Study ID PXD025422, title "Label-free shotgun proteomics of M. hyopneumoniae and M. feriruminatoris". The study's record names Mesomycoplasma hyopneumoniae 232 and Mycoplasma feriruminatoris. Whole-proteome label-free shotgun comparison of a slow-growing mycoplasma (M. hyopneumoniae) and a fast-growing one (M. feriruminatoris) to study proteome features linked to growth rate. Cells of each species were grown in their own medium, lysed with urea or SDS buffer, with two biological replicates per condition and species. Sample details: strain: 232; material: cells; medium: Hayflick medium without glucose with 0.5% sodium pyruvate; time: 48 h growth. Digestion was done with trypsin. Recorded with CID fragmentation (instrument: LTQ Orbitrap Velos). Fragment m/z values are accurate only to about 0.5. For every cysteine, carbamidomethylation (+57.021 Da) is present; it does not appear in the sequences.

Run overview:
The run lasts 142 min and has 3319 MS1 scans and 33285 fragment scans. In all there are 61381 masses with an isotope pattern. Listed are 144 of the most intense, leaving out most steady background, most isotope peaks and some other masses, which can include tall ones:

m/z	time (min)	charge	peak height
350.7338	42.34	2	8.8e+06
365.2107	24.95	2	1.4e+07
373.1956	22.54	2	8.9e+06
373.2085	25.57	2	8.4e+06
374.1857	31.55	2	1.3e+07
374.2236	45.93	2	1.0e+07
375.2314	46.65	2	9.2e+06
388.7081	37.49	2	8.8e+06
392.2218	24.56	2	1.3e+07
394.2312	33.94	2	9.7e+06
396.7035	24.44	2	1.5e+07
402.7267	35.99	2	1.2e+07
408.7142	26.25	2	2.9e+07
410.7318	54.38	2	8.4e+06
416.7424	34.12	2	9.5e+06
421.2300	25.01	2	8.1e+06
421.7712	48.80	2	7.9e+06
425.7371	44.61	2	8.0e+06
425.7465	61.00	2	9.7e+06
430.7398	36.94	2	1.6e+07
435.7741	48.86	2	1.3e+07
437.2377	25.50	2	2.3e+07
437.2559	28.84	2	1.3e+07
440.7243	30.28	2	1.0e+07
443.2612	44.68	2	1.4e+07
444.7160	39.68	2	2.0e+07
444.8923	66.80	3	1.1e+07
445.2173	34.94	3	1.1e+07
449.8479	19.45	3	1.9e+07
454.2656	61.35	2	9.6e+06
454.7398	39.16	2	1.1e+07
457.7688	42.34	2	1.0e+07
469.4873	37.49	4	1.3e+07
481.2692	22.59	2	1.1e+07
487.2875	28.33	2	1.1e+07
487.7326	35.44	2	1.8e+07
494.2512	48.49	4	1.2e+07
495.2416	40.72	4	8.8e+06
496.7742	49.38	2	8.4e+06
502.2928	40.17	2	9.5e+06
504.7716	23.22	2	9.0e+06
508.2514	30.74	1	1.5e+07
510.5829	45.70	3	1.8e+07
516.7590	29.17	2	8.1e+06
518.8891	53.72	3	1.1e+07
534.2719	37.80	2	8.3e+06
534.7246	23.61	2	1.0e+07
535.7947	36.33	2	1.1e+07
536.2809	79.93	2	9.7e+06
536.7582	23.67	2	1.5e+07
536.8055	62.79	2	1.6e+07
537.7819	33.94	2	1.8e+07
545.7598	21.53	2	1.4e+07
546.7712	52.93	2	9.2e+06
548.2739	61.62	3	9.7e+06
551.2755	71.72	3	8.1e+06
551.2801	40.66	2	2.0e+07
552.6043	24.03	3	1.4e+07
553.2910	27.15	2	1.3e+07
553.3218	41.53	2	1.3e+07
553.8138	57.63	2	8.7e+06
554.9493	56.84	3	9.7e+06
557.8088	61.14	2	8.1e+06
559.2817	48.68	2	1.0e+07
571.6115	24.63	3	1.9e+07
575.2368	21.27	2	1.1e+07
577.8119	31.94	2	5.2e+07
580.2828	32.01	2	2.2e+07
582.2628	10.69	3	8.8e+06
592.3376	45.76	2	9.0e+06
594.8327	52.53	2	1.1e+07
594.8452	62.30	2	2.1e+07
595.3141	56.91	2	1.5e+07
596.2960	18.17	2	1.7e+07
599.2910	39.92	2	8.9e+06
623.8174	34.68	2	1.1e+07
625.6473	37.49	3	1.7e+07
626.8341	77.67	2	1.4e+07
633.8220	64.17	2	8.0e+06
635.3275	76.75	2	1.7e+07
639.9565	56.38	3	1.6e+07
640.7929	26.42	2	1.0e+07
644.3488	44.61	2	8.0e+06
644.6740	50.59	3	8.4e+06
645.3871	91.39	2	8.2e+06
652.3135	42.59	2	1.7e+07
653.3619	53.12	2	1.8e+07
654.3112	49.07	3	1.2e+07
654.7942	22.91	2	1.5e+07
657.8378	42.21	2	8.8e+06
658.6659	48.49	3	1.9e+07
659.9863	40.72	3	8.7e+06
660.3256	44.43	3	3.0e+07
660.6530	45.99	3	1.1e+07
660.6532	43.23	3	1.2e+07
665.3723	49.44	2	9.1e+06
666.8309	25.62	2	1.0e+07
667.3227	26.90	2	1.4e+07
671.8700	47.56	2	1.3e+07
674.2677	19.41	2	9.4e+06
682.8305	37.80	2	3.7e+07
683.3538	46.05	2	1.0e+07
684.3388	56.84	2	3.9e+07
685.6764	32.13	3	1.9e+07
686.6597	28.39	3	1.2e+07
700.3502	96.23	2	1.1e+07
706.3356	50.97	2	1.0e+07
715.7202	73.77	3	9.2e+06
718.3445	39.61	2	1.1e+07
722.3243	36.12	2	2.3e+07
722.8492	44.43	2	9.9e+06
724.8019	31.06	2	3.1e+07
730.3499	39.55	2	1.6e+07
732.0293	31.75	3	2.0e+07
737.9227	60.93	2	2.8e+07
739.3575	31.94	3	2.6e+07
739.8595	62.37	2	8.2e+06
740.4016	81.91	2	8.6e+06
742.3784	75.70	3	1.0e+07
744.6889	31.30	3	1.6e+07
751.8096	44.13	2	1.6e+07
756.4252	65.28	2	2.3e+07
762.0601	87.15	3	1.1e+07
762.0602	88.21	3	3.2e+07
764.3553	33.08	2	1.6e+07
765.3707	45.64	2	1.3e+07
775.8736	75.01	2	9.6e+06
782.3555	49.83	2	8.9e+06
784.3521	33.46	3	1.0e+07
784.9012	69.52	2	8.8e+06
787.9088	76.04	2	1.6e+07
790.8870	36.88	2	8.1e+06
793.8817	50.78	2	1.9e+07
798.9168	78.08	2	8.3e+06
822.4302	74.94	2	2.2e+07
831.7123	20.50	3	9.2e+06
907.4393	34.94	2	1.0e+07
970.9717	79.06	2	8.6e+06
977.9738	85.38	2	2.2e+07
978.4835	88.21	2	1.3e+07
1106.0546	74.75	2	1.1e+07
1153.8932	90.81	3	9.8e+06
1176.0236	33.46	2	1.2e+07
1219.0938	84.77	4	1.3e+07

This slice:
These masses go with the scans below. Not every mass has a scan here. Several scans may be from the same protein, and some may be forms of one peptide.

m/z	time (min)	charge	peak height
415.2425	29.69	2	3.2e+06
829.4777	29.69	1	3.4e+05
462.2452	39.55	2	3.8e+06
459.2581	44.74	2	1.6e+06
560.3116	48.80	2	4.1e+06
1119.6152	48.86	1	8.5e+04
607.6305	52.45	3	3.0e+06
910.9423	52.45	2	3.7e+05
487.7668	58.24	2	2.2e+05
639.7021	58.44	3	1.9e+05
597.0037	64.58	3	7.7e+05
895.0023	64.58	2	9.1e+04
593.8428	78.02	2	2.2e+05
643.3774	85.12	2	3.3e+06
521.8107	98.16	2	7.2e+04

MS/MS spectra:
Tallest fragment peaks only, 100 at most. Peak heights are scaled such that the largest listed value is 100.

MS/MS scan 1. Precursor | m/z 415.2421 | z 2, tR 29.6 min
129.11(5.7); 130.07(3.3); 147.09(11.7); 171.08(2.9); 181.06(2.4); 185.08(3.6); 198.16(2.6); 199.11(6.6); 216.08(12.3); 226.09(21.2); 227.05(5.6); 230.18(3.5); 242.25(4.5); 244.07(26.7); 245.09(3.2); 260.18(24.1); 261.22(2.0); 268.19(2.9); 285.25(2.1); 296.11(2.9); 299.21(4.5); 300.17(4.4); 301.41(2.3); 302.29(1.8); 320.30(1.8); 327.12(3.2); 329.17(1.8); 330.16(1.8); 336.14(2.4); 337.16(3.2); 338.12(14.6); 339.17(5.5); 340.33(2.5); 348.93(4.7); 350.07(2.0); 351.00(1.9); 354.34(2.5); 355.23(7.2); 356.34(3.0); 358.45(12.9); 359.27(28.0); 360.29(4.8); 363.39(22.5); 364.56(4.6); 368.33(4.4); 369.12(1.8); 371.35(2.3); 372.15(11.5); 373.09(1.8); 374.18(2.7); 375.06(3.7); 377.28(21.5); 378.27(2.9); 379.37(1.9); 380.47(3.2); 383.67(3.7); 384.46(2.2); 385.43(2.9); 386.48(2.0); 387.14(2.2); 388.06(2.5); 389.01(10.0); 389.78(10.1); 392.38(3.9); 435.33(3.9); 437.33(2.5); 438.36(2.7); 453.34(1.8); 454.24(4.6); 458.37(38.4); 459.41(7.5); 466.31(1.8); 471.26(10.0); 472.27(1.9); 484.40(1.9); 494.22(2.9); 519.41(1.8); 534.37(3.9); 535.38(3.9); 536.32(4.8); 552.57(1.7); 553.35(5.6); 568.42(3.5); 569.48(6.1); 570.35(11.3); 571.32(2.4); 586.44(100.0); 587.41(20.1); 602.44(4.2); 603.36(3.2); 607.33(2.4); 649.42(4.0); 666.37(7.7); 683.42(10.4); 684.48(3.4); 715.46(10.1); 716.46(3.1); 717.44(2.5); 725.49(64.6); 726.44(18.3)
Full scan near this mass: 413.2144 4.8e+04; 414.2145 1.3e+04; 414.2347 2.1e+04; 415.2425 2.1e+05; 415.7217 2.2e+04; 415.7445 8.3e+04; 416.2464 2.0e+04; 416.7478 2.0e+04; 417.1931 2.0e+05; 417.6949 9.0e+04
Fragment assignments:
| m/z | ion |
|---|---|
| 586.44 | y5 |
| 458.37 | y4 |
| 359.27 | y3 |
| 244.07 | b2 |
| 260.18 | y2 |
| 226.09 | b2-H2O |
| 587.41 | y5 M+1 |
| 358.45 | y6²⁺ |
| 216.08 | a2 |
| 147.09 | y1 |
| 372.15 | b3 |
| 570.35 | b5 |
| 683.42 | b6 |
| 715.46 | y6 |
| 471.26 | b4 |
| 666.37 | b6-NH3 |
| 459.41 | y4 M+1 |
| 355.23 | b3-NH3 |
| 129.11 | y1-H2O |
| 360.29 | y3 M+1 |
| 454.24 | b4-NH3 |
| 242.25 | y2-H2O |
| 684.48 | b6 M+1 |
| 716.46 | y6 M+1 |
| 571.32 | b5 M+1 |
| 472.27 | b4 M+1 |
| 373.09 | b3 M+1 |
Call: NEQVVLK, probability 0.95

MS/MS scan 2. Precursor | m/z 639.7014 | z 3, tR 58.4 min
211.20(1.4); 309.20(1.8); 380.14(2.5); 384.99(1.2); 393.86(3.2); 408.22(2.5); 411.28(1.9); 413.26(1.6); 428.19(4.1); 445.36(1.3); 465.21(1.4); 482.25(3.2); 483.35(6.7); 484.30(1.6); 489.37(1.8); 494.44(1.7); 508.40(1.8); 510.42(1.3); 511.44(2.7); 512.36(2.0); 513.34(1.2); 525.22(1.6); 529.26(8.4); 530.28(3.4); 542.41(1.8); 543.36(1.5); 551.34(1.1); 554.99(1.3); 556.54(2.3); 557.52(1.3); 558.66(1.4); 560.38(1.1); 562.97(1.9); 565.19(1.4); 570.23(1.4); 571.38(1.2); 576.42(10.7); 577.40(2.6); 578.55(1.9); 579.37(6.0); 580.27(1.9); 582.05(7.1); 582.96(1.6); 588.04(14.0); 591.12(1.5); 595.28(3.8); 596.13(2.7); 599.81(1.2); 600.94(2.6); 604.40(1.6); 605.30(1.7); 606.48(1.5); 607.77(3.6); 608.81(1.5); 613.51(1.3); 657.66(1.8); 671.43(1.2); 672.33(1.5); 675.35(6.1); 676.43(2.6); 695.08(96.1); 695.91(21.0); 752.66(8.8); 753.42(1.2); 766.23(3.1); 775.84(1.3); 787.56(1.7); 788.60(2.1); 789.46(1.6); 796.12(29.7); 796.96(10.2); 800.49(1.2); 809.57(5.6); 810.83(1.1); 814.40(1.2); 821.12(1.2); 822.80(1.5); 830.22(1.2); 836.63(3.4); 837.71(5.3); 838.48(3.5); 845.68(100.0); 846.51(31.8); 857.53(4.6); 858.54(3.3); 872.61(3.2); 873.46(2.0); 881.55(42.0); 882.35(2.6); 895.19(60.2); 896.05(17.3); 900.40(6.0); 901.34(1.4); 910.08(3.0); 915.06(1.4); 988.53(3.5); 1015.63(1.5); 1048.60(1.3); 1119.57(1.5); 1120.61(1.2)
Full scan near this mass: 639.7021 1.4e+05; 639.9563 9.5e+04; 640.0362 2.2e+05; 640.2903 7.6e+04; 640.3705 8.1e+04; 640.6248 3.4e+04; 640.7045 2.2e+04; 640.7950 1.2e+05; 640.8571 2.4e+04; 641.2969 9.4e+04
Fragment assignments:
| m/z | ion |
|---|---|
| 845.68 | y15²⁺ |
| 695.08 | y12²⁺ |
| 895.19 | y16²⁺ |
| 796.12 | y14²⁺ |
| 576.42 | y5 |
| 752.66 | y13²⁺ |
| 529.26 | b5 |
| 675.35 | y6 |
| 530.28 | b5 M+1 |
| 676.43 | y6 M+1 |
| 577.40 | y5 M+1 |
| 788.60 | y7 |
Call: KVVSDIRAPYLVSSQVR, probability 0.98

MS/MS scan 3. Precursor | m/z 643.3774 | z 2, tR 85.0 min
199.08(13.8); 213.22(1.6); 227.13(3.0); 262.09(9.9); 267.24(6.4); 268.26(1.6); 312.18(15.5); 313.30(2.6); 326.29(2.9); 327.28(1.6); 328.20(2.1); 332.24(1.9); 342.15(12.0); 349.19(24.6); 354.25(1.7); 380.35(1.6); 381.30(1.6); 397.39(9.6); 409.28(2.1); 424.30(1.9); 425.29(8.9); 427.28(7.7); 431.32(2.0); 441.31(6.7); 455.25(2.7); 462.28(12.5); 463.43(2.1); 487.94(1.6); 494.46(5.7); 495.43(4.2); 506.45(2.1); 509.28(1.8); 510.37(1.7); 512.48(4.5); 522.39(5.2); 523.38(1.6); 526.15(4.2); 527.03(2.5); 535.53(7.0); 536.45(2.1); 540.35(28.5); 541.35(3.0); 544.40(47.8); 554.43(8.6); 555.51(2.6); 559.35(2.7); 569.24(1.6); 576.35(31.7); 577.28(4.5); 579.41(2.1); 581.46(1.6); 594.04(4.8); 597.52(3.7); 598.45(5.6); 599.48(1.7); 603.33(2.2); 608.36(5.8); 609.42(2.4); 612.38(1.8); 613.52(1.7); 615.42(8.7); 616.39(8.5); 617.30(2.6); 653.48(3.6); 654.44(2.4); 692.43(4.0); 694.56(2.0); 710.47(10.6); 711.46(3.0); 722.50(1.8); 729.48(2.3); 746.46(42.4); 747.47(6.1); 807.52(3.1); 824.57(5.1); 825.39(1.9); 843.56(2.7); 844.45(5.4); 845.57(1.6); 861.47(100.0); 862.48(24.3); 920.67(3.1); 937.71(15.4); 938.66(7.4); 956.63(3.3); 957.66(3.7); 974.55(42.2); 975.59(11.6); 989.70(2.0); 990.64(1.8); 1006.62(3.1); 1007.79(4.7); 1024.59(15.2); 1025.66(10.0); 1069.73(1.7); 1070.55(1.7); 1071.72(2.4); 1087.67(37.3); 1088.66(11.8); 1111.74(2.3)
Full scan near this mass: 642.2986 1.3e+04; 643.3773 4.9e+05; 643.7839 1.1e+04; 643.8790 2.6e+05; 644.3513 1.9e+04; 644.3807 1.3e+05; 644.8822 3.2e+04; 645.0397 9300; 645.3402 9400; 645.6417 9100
Fragment assignments:
| m/z | ion |
|---|---|
| 861.47 | y8 |
| 544.40 | y10²⁺ |
| 746.46 | y7 |
| 974.55 | y9 |
| 1087.67 | y10 |
| 576.35 | y5 |
| 540.35 | b5 |
| 349.19 | y3 |
| 862.48 | y8 M+1 |
| 312.18 | b3 |
| 937.71 | b9 |
| 1024.59 | b10 |
| 199.08 | b2 |
| 462.28 | y4 |
| 1088.66 | y10 M+1 |
| 975.59 | y9 M+1 |
| 710.47 | b7 |
| 1025.66 | b10 M+1 |
| 262.09 | y2 |
| 397.39 | a4 |
| 425.29 | b4 |
| 615.42 | y6-H2O |
| 938.66 | b9 M+1 |
| 747.47 | y7 M+1 |
| 844.45 | y8-NH3 |
| 522.39 | b5-H2O |
| 824.57 | b8 |
| 577.28 | y5 M+1 |
| 692.43 | b7-H2O |
| 653.48 | b6 |
| 1006.62 | b10-H2O |
| 807.52 | b8-NH3 |
| 541.35 | b5 M+1 |
| 711.46 | b7 M+1 |
| 559.35 | y5-NH3 |
| 729.48 | y7-NH3 |
| 1111.74 | b11 |
| 463.43 | y4 M+1 |
| 825.39 | b8 M+1 |
| 845.57 | y8-NH3 M+1 |
| 523.38 | b5-H2O M+1 |
Call: VVLLDLGNLSSR, probability 0.99

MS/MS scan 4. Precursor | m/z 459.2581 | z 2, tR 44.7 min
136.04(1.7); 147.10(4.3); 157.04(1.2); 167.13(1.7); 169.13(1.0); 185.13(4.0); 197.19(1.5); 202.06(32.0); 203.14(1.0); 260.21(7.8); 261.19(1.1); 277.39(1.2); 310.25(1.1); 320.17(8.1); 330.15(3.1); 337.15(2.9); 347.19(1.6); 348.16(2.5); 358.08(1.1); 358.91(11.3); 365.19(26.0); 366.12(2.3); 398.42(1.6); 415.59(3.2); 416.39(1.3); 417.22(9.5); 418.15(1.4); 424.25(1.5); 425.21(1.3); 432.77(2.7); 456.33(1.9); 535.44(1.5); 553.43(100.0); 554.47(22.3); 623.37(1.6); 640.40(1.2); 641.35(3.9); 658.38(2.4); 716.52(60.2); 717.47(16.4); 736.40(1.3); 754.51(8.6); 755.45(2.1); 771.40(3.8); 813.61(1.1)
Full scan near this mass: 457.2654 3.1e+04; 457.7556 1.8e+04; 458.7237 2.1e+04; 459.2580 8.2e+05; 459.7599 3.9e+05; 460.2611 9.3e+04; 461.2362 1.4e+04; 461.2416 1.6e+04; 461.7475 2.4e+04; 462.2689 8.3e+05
Fragment assignments:
| m/z | ion |
|---|---|
| 553.43 | y5 |
| 716.52 | y6 |
| 202.06 | b2 |
| 365.19 | b3 |
| 554.47 | y5 M+1 |
| 717.47 | y6 M+1 |
| 358.91 | y6²⁺ |
| 754.51 | b7-NH3 |
| 260.21 | y2 |
| 147.10 | y1 |
| 185.13 | b2-NH3 |
| 641.35 | b6-NH3 |
| 771.40 | b7 |
| 337.15 | a3 |
| 348.16 | b3-NH3 |
| 658.38 | b6 |
| 366.12 | b3 M+1 |
| 755.45 | b7-NH3 M+1 |
Call: SNYPPVLK, probability 0.99

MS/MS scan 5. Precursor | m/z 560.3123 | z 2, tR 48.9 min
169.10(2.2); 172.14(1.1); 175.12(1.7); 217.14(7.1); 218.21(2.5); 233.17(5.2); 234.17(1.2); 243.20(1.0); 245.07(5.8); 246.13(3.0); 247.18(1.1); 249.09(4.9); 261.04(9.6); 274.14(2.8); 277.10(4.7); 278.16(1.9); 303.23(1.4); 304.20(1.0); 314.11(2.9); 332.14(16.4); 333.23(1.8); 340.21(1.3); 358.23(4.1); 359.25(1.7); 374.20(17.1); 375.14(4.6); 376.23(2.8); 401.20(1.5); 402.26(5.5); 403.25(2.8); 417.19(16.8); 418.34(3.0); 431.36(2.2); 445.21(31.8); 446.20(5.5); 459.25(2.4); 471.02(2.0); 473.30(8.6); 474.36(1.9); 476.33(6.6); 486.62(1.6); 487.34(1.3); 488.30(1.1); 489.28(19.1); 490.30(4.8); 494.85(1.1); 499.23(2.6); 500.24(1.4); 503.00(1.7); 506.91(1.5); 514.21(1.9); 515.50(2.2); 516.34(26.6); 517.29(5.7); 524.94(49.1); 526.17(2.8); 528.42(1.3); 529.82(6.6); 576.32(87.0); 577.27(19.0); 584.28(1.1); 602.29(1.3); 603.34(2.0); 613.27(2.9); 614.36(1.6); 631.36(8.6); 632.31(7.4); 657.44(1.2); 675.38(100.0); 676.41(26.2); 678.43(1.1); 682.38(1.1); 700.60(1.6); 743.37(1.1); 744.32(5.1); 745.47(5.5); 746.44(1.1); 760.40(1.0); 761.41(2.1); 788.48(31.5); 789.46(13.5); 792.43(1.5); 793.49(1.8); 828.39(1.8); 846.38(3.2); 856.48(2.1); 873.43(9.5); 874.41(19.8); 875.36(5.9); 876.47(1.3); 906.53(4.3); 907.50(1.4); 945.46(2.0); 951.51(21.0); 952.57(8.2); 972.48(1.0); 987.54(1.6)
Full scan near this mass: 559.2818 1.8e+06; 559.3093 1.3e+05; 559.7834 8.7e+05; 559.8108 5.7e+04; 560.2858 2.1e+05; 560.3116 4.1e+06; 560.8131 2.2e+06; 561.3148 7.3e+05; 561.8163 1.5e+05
Compared with scan 2, the neutral mass is about 797.47 Da lighter. The peaks in common include that scan's y5, y6 and y7.
Fragment assignments:
| m/z | ion |
|---|---|
| 675.38 | y6 |
| 576.32 | y5 |
| 524.94 | y9²⁺ |
| 445.21 | b4 |
| 788.48 | y7 |
| 676.41 | y6 M+1 |
| 951.51 | y8 |
| 489.28 | y4 |
| 577.27 | y5 M+1 |
| 417.19 | a4 |
| 332.14 | b3 |
| 789.46 | y7 M+1 |
| 631.36 | b6 |
| 952.57 | y8 M+1 |
| 476.33 | y8²⁺ |
| 446.20 | b4 M+1 |
| 402.26 | y3 |
| 490.30 | y4 M+1 |
| 846.38 | b8 |
| 314.11 | b3-H2O |
| 613.27 | b6-H2O |
| 274.14 | y2 |
| 169.10 | b2 |
Call: APYLVSSQVR, probability 0.99

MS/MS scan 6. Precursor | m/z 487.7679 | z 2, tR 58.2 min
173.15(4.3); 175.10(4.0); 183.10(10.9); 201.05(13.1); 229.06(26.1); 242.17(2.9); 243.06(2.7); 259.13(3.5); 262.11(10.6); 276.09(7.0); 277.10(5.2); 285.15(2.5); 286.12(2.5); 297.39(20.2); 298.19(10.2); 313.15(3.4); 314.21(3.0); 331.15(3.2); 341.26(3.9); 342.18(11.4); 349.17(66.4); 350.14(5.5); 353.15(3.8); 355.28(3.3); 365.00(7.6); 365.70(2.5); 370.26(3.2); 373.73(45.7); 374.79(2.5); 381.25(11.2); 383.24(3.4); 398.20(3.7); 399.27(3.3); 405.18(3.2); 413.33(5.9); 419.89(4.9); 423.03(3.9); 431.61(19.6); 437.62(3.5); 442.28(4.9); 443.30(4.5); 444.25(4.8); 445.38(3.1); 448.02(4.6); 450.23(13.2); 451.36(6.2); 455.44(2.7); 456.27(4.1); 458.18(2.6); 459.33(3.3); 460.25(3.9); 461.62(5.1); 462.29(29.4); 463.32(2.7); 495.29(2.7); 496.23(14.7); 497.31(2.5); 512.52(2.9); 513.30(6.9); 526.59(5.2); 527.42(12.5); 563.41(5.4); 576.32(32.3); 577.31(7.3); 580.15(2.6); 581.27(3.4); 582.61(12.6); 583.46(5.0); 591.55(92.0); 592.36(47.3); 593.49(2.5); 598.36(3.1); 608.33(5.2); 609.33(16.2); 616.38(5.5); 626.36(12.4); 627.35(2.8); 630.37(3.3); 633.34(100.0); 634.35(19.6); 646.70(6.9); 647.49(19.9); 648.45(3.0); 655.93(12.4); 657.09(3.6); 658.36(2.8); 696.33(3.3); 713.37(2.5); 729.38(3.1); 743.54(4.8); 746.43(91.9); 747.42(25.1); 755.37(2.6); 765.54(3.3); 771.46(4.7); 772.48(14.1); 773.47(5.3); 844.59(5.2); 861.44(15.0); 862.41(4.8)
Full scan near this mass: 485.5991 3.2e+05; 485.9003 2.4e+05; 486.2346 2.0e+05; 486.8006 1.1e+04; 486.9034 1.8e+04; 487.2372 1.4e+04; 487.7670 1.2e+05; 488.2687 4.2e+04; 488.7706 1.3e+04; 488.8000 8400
Relative to scan 3, the neutral mass is about 311.22 Da lighter. The peaks in common include that scan's y2, y3, y4, y5, y7 and y8. Moved by the same mass: scan 3's b5 to 229.06 (b2 here), b6 to 342.18 (b3 here), b8 to 513.30 (b5 here), b9 to 626.36 (b6 here), b10 to 713.37 (b7 here).
Fragment assignments:
| m/z | ion |
|---|---|
| 633.34 | y6 |
| 746.43 | y7 |
| 349.17 | y3 |
| 373.73 | y7²⁺ |
| 576.32 | y5 |
| 462.29 | y4 |
| 229.06 | b2 |
| 747.42 | y7 M+1 |
| 634.35 | y6 M+1 |
| 609.33 | b6-NH3 |
| 861.44 | y8 |
| 496.23 | b5-NH3 |
| 201.05 | a2 |
| 626.36 | b6 |
| 342.18 | b3 |
| 381.25 | b4-H2O |
| 262.11 | y2 |
| 577.31 | y5 M+1 |
| 513.30 | b5 |
| 350.14 | y3 M+1 |
| 608.33 | b6-H2O |
| 444.25 | y4-H2O |
| 862.41 | y8 M+1 |
| 175.10 | y1 |
| 696.33 | b7-NH3 |
| 331.15 | y3-H2O |
| 729.38 | y7-NH3 |
| 627.35 | b6 M+1 |
| 495.29 | b5-H2O |
| 463.32 | y4 M+1 |
| 497.31 | b5-NH3 M+1 |
| 713.37 | b7 |
Call: LDLGNLSSR, probability 0.99

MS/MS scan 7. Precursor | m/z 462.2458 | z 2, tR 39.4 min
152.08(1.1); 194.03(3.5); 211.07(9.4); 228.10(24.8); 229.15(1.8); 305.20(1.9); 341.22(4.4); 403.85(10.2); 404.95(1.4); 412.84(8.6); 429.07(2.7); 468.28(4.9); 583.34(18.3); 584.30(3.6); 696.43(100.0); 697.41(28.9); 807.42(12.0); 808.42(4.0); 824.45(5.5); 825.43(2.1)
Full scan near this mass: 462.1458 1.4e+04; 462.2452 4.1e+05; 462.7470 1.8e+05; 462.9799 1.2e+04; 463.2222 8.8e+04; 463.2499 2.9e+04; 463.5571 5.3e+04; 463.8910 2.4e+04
Fragment assignments:
| m/z | ion |
|---|---|
| 696.43 | y6 |
| 697.41 | y6 M+1 |
| 228.10 | b2 |
| 583.34 | y5 |
| 807.42 | y7-NH3 |
| 403.85 | y7-H2O²⁺ |
| 211.07 | b2-NH3 |
| 412.84 | y7²⁺ |
| 824.45 | y7 |
| 468.28 | y4 |
| 341.22 | b3 |
| 808.42 | y7-NH3 M+1 |
| 584.30 | y5 M+1 |
| 825.43 | y7 M+1 |
| 305.20 | y3 |
Call: VQLDYSAK, probability 0.99

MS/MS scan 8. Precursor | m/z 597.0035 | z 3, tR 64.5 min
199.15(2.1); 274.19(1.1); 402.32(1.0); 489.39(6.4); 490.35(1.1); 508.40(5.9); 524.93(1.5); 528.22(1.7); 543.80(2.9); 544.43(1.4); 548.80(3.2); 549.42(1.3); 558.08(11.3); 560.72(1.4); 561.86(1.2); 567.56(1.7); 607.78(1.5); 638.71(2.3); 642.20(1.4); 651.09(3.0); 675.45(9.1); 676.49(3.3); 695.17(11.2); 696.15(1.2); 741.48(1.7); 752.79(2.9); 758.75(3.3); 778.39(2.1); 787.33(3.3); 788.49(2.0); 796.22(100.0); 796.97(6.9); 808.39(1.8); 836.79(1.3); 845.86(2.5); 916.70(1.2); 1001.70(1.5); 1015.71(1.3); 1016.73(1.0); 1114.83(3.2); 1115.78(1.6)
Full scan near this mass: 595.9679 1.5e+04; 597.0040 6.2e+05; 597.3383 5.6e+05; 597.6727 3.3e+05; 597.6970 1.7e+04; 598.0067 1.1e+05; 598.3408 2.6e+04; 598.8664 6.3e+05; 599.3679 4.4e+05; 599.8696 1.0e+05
Against scan 2, this peptide measures about 128.09 Da lighter. Recurring here: that scan's y6, y12²⁺, y13²⁺, y14²⁺ and y15²⁺.
Fragment assignments:
| m/z | ion |
|---|---|
| 796.22 | y14²⁺ |
| 558.08 | b10²⁺ |
| 695.17 | y12²⁺ |
| 675.45 | y6 |
| 489.39 | y4 |
| 676.49 | y6 M+1 |
| 758.75 | b14²⁺ |
| 548.80 | b10-H2O²⁺ |
| 1114.83 | b10 |
| 651.09 | b12²⁺ |
| 752.79 | y13²⁺ |
| 845.86 | y15²⁺ |
| 638.71 | y11²⁺ |
| 199.15 | b2 |
| 1115.78 | b10 M+1 |
| 490.35 | y4 M+1 |
Call: VVSDIRAPYLVSSQVR, probability 0.99

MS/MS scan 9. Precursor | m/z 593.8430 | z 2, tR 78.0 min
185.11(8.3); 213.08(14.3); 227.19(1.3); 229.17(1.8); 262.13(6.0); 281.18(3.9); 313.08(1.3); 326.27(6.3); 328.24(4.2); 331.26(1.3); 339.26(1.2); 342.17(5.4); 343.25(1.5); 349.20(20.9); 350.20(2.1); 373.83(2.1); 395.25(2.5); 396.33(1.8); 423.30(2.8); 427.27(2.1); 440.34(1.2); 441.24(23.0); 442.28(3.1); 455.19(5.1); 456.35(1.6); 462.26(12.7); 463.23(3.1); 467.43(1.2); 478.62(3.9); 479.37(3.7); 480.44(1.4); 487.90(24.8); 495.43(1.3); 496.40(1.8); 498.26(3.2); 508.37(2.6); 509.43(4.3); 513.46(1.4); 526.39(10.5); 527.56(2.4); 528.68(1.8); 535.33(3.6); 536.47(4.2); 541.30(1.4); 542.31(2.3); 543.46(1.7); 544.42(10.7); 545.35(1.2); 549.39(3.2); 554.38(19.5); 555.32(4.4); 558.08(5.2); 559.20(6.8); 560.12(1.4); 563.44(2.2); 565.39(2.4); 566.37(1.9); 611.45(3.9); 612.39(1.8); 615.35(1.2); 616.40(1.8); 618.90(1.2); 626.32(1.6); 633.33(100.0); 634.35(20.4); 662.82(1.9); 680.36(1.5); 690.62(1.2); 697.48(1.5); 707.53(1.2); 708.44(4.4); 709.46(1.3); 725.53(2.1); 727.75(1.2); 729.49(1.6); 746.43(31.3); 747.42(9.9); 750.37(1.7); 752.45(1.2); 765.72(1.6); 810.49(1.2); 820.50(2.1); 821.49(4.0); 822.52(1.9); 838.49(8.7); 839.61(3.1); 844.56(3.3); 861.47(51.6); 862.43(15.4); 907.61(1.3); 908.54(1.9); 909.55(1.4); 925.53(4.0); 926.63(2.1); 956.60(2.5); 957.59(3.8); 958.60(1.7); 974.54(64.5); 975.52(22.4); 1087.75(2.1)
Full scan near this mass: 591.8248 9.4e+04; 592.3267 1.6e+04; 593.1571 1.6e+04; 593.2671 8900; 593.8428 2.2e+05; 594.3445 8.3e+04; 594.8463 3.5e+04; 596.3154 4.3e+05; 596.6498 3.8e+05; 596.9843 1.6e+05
Compared with scan 3, the neutral mass is about 99.07 Da lighter. Recurring here: that scan's y2, y3, y4, y7, y8, y9, y10 and y10²⁺. Moved by the same mass: that scan's b3 to 213.08 (b2 here), b4 to 326.27 (b3 here), b5 to 441.24 (b4 here), b6 to 554.38 (b5 here), b7 to 611.45 (b6 here).
Fragment assignments:
| m/z | ion |
|---|---|
| 633.33 | y6 |
| 974.54 | y9 |
| 861.47 | y8 |
| 746.43 | y7 |
| 487.90 | y9²⁺ |
| 441.24 | b4 |
| 975.52 | y9 M+1 |
| 349.20 | y3 |
| 634.35 | y6 M+1 |
| 554.38 | b5 |
| 862.43 | y8 M+1 |
| 213.08 | b2 |
| 462.26 | y4 |
| 544.42 | y10²⁺ |
| 526.39 | a5 |
| 747.42 | y7 M+1 |
| 838.49 | b8 |
| 185.11 | a2 |
| 559.20 | y5-NH3 |
| 326.27 | b3 |
| 262.13 | y2 |
| 555.32 | b5 M+1 |
| 708.44 | b7-NH3 |
| 925.53 | b9 |
| 821.49 | b8-NH3 |
| 611.45 | b6 |
| 957.59 | y9-NH3 |
| 442.28 | b4 M+1 |
| 839.61 | b8 M+1 |
| 463.23 | y4 M+1 |
| 423.30 | b4-H2O |
| 956.60 | y9-H2O |
| 1087.75 | y10 |
| 373.83 | y7²⁺ |
| 820.50 | b8-H2O |
| 725.53 | b7 |
| 350.20 | y3 M+1 |
| 926.63 | b9 M+1 |
| 822.52 | b8-NH3 M+1 |
| 612.39 | b6 M+1 |
| 958.60 | y9-NH3 M+1 |
| 560.12 | y5-NH3 M+1 |
| 709.46 | b7-NH3 M+1 |
Call: VLLDLGNLSSR, probability 0.99

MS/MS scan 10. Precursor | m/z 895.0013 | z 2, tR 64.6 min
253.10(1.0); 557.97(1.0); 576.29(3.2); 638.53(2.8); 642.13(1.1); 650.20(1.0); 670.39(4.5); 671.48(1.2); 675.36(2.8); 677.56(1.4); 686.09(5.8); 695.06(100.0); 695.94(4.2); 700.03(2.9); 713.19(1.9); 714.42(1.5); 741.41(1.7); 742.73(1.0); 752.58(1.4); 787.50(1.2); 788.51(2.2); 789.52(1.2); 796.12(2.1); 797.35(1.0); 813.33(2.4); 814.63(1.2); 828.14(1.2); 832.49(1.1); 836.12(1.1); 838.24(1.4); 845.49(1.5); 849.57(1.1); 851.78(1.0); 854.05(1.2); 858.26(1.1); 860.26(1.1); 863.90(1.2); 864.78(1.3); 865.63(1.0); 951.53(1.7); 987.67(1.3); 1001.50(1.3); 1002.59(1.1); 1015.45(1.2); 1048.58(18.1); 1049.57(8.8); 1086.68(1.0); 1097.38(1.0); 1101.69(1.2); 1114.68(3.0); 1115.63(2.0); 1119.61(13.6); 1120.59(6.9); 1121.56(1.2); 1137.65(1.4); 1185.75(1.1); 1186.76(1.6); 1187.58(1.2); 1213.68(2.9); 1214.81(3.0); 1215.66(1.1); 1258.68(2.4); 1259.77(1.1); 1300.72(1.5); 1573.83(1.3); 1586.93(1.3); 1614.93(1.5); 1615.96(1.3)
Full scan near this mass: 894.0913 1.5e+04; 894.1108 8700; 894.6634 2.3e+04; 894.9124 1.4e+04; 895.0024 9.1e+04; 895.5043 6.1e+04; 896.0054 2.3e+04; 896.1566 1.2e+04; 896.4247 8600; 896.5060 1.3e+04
The same neutral mass as scan 8, at another charge and at about the same time. The peaks in common include that scan's b10, y6, y11²⁺, y12²⁺ and y14²⁺.
Fragment assignments:
| m/z | ion |
|---|---|
| 695.06 | y12²⁺ |
| 1048.58 | y9 |
| 1119.61 | y10 |
| 1049.57 | y9 M+1 |
| 1120.59 | y10 M+1 |
| 670.39 | b6 |
| 576.29 | y5 |
| 1114.68 | b10 |
| 1213.68 | b11 |
| 638.53 | y11²⁺ |
| 675.36 | y6 |
| 1258.68 | y11-NH3 |
| 788.51 | y7 |
| 796.12 | y14²⁺ |
| 1115.63 | b10 M+1 |
| 671.48 | b6 M+1 |
| 789.52 | y7 M+1 |
| 1259.77 | y11-NH3 M+1 |
Call: VVSDIRAPYLVSSQVR, probability 0.99

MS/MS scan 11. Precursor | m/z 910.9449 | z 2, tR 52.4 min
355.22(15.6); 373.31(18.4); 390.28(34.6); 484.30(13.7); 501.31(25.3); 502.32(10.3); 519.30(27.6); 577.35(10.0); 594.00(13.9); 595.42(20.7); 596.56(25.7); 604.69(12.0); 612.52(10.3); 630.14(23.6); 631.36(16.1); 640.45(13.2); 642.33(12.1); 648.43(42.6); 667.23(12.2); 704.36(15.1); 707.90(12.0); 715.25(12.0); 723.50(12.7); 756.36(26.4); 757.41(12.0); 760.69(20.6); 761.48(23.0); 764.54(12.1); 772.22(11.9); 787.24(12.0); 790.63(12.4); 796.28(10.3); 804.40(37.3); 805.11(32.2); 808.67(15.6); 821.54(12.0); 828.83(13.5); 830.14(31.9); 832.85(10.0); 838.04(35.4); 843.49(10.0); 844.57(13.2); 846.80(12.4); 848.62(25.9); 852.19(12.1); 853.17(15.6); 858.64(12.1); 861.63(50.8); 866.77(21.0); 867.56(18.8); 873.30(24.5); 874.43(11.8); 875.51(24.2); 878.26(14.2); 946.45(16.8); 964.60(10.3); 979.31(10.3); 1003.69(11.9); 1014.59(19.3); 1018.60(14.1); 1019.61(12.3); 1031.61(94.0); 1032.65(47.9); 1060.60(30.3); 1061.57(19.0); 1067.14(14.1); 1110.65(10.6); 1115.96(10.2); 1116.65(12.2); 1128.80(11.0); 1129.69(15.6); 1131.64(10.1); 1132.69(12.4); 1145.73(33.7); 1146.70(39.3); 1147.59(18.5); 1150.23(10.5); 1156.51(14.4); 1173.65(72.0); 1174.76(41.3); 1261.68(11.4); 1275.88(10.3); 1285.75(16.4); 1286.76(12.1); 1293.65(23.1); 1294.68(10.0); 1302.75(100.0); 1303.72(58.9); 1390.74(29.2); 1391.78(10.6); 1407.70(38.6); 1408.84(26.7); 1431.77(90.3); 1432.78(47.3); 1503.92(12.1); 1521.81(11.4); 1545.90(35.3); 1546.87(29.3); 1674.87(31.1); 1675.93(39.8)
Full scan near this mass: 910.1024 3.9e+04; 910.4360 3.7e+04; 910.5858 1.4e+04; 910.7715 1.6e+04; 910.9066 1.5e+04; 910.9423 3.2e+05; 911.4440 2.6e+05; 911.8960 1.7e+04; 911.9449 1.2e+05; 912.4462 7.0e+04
Fragment assignments:
| m/z | ion |
|---|---|
| 1302.75 | b11 |
| 1031.61 | y8 |
| 1431.77 | b12 |
| 1173.65 | b10 |
| 1303.72 | b11 M+1 |
| 861.63 | y14²⁺ |
| 1032.65 | y8 M+1 |
| 1432.78 | b12 M+1 |
| 648.43 | y5 |
| 1174.76 | b10 M+1 |
| 1675.93 | b14 M+1 |
| 1146.70 | y9 |
| 1407.70 | y11 |
| 804.40 | y13²⁺ |
| 838.04 | b14²⁺ |
| 1545.90 | b13 |
| 390.28 | y3 |
| 1674.87 | b14 |
| 1060.60 | b9 |
| 1546.87 | b13 M+1 |
| 1390.74 | y11-NH3 |
| 519.30 | y4 |
| 1408.84 | y11 M+1 |
| 501.31 | y4-H2O |
| 875.51 | y7 |
| 1293.65 | y10 |
| 761.48 | y6 |
| 1014.59 | y8-NH3 |
| 1061.57 | b9 M+1 |
| 1147.59 | y9 M+1 |
| 1285.75 | b11-NH3 |
| 1286.76 | b11-NH3 M+1 |
| 1391.78 | y11-NH3 M+1 |
| 1294.68 | y10 M+1 |
Call: VNSINFDRNIEENEK, probability 0.99

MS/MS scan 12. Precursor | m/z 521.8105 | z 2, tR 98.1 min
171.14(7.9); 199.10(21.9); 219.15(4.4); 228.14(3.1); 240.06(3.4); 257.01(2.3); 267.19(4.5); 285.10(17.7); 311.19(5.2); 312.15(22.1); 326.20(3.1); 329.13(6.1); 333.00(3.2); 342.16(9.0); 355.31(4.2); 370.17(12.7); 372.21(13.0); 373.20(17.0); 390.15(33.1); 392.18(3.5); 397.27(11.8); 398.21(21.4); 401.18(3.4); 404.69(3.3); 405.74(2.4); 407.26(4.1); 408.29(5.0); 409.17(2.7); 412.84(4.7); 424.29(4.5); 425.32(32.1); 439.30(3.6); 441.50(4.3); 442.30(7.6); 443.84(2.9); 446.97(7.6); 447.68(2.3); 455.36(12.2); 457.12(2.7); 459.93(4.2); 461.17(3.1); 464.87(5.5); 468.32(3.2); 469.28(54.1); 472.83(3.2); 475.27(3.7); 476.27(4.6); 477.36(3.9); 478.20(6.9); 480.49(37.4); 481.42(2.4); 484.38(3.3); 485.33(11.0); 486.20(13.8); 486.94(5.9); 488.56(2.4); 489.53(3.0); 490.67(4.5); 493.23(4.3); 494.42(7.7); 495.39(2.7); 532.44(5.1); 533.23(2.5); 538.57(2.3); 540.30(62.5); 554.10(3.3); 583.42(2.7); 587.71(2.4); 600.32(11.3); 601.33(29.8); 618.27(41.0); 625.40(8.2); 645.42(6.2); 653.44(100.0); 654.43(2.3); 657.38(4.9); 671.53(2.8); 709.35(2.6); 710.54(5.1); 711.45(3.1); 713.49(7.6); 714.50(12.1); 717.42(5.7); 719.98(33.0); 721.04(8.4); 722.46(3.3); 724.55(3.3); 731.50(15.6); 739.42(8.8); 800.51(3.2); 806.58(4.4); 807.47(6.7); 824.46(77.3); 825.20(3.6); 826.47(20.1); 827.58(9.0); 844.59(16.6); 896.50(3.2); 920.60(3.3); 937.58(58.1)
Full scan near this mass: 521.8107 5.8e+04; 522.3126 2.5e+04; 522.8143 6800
Against scan 3, this peptide measures about 243.13 Da lighter. Shared peaks include that scan's b2, b3, b4, b5, b6, b8 and b9. Moved by the same mass: scan 3's y4 to 219.15 (y2 here), y8 to 618.27 (y6 here), y9 to 731.50 (y7 here), y10 to 844.59 (y8 here).
Fragment assignments:
| m/z | ion |
|---|---|
| 653.44 | b6 |
| 824.46 | b8 |
| 540.30 | b5 |
| 937.58 | b9 |
| 618.27 | y6 |
| 390.15 | y4 |
| 425.32 | b4 |
| 601.33 | y6-NH3 |
| 312.15 | b3 |
| 199.10 | b2 |
| 826.47 | y8-H2O |
| 373.20 | y4-NH3 |
| 844.59 | y8 |
| 731.50 | y7 |
| 486.20 | y5-NH3 |
| 372.21 | y4-H2O |
| 397.27 | a4 |
| 600.32 | y6-H2O |
| 485.33 | y5-H2O |
| 827.58 | y8-H2O M+1 |
| 625.40 | a6 |
| 171.14 | a2 |
| 807.47 | b8-NH3 |
| 219.15 | y2 |
| 407.26 | b4-H2O |
| 920.60 | b9-NH3 |
| 654.43 | b6 M+1 |
Call: VVLLDLGNLS, probability 0.99

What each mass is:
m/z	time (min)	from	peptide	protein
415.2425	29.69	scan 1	NEQVVLK	mhp683
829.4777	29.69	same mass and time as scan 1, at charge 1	NEQVVLK	mhp683
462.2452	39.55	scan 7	VQLDYSAK	mhp683
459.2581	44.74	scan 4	SNYPPVLK	mhp683
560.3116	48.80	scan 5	APYLVSSQVR	mhp683
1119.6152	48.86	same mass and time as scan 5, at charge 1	APYLVSSQVR	mhp683
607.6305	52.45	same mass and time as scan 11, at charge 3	VNSINFDRNIEENEK	mhp683
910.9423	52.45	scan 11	VNSINFDRNIEENEK	mhp683
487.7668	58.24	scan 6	LDLGNLSSR	mhp683
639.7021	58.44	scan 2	KVVSDIRAPYLVSSQVR	mhp683
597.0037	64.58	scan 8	VVSDIRAPYLVSSQVR	mhp683
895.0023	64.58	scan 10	VVSDIRAPYLVSSQVR	mhp683
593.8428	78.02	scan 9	VLLDLGNLSSR	mhp683
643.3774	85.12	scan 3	VVLLDLGNLSSR	mhp683
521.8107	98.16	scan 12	VVLLDLGNLS	mhp683

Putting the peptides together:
- Scans 1, 2, 3, 4, 5, 6, 7, 8, 9, 10, 11 and 12: 11 peptides of PB1 domain-containing protein (mhp683, Q5ZZM4, Mesomycoplasma hyopneumoniae). These scans cover residues 451-465, 471-477, 484-508, 522-533 and 536-543 of its 1194 residues.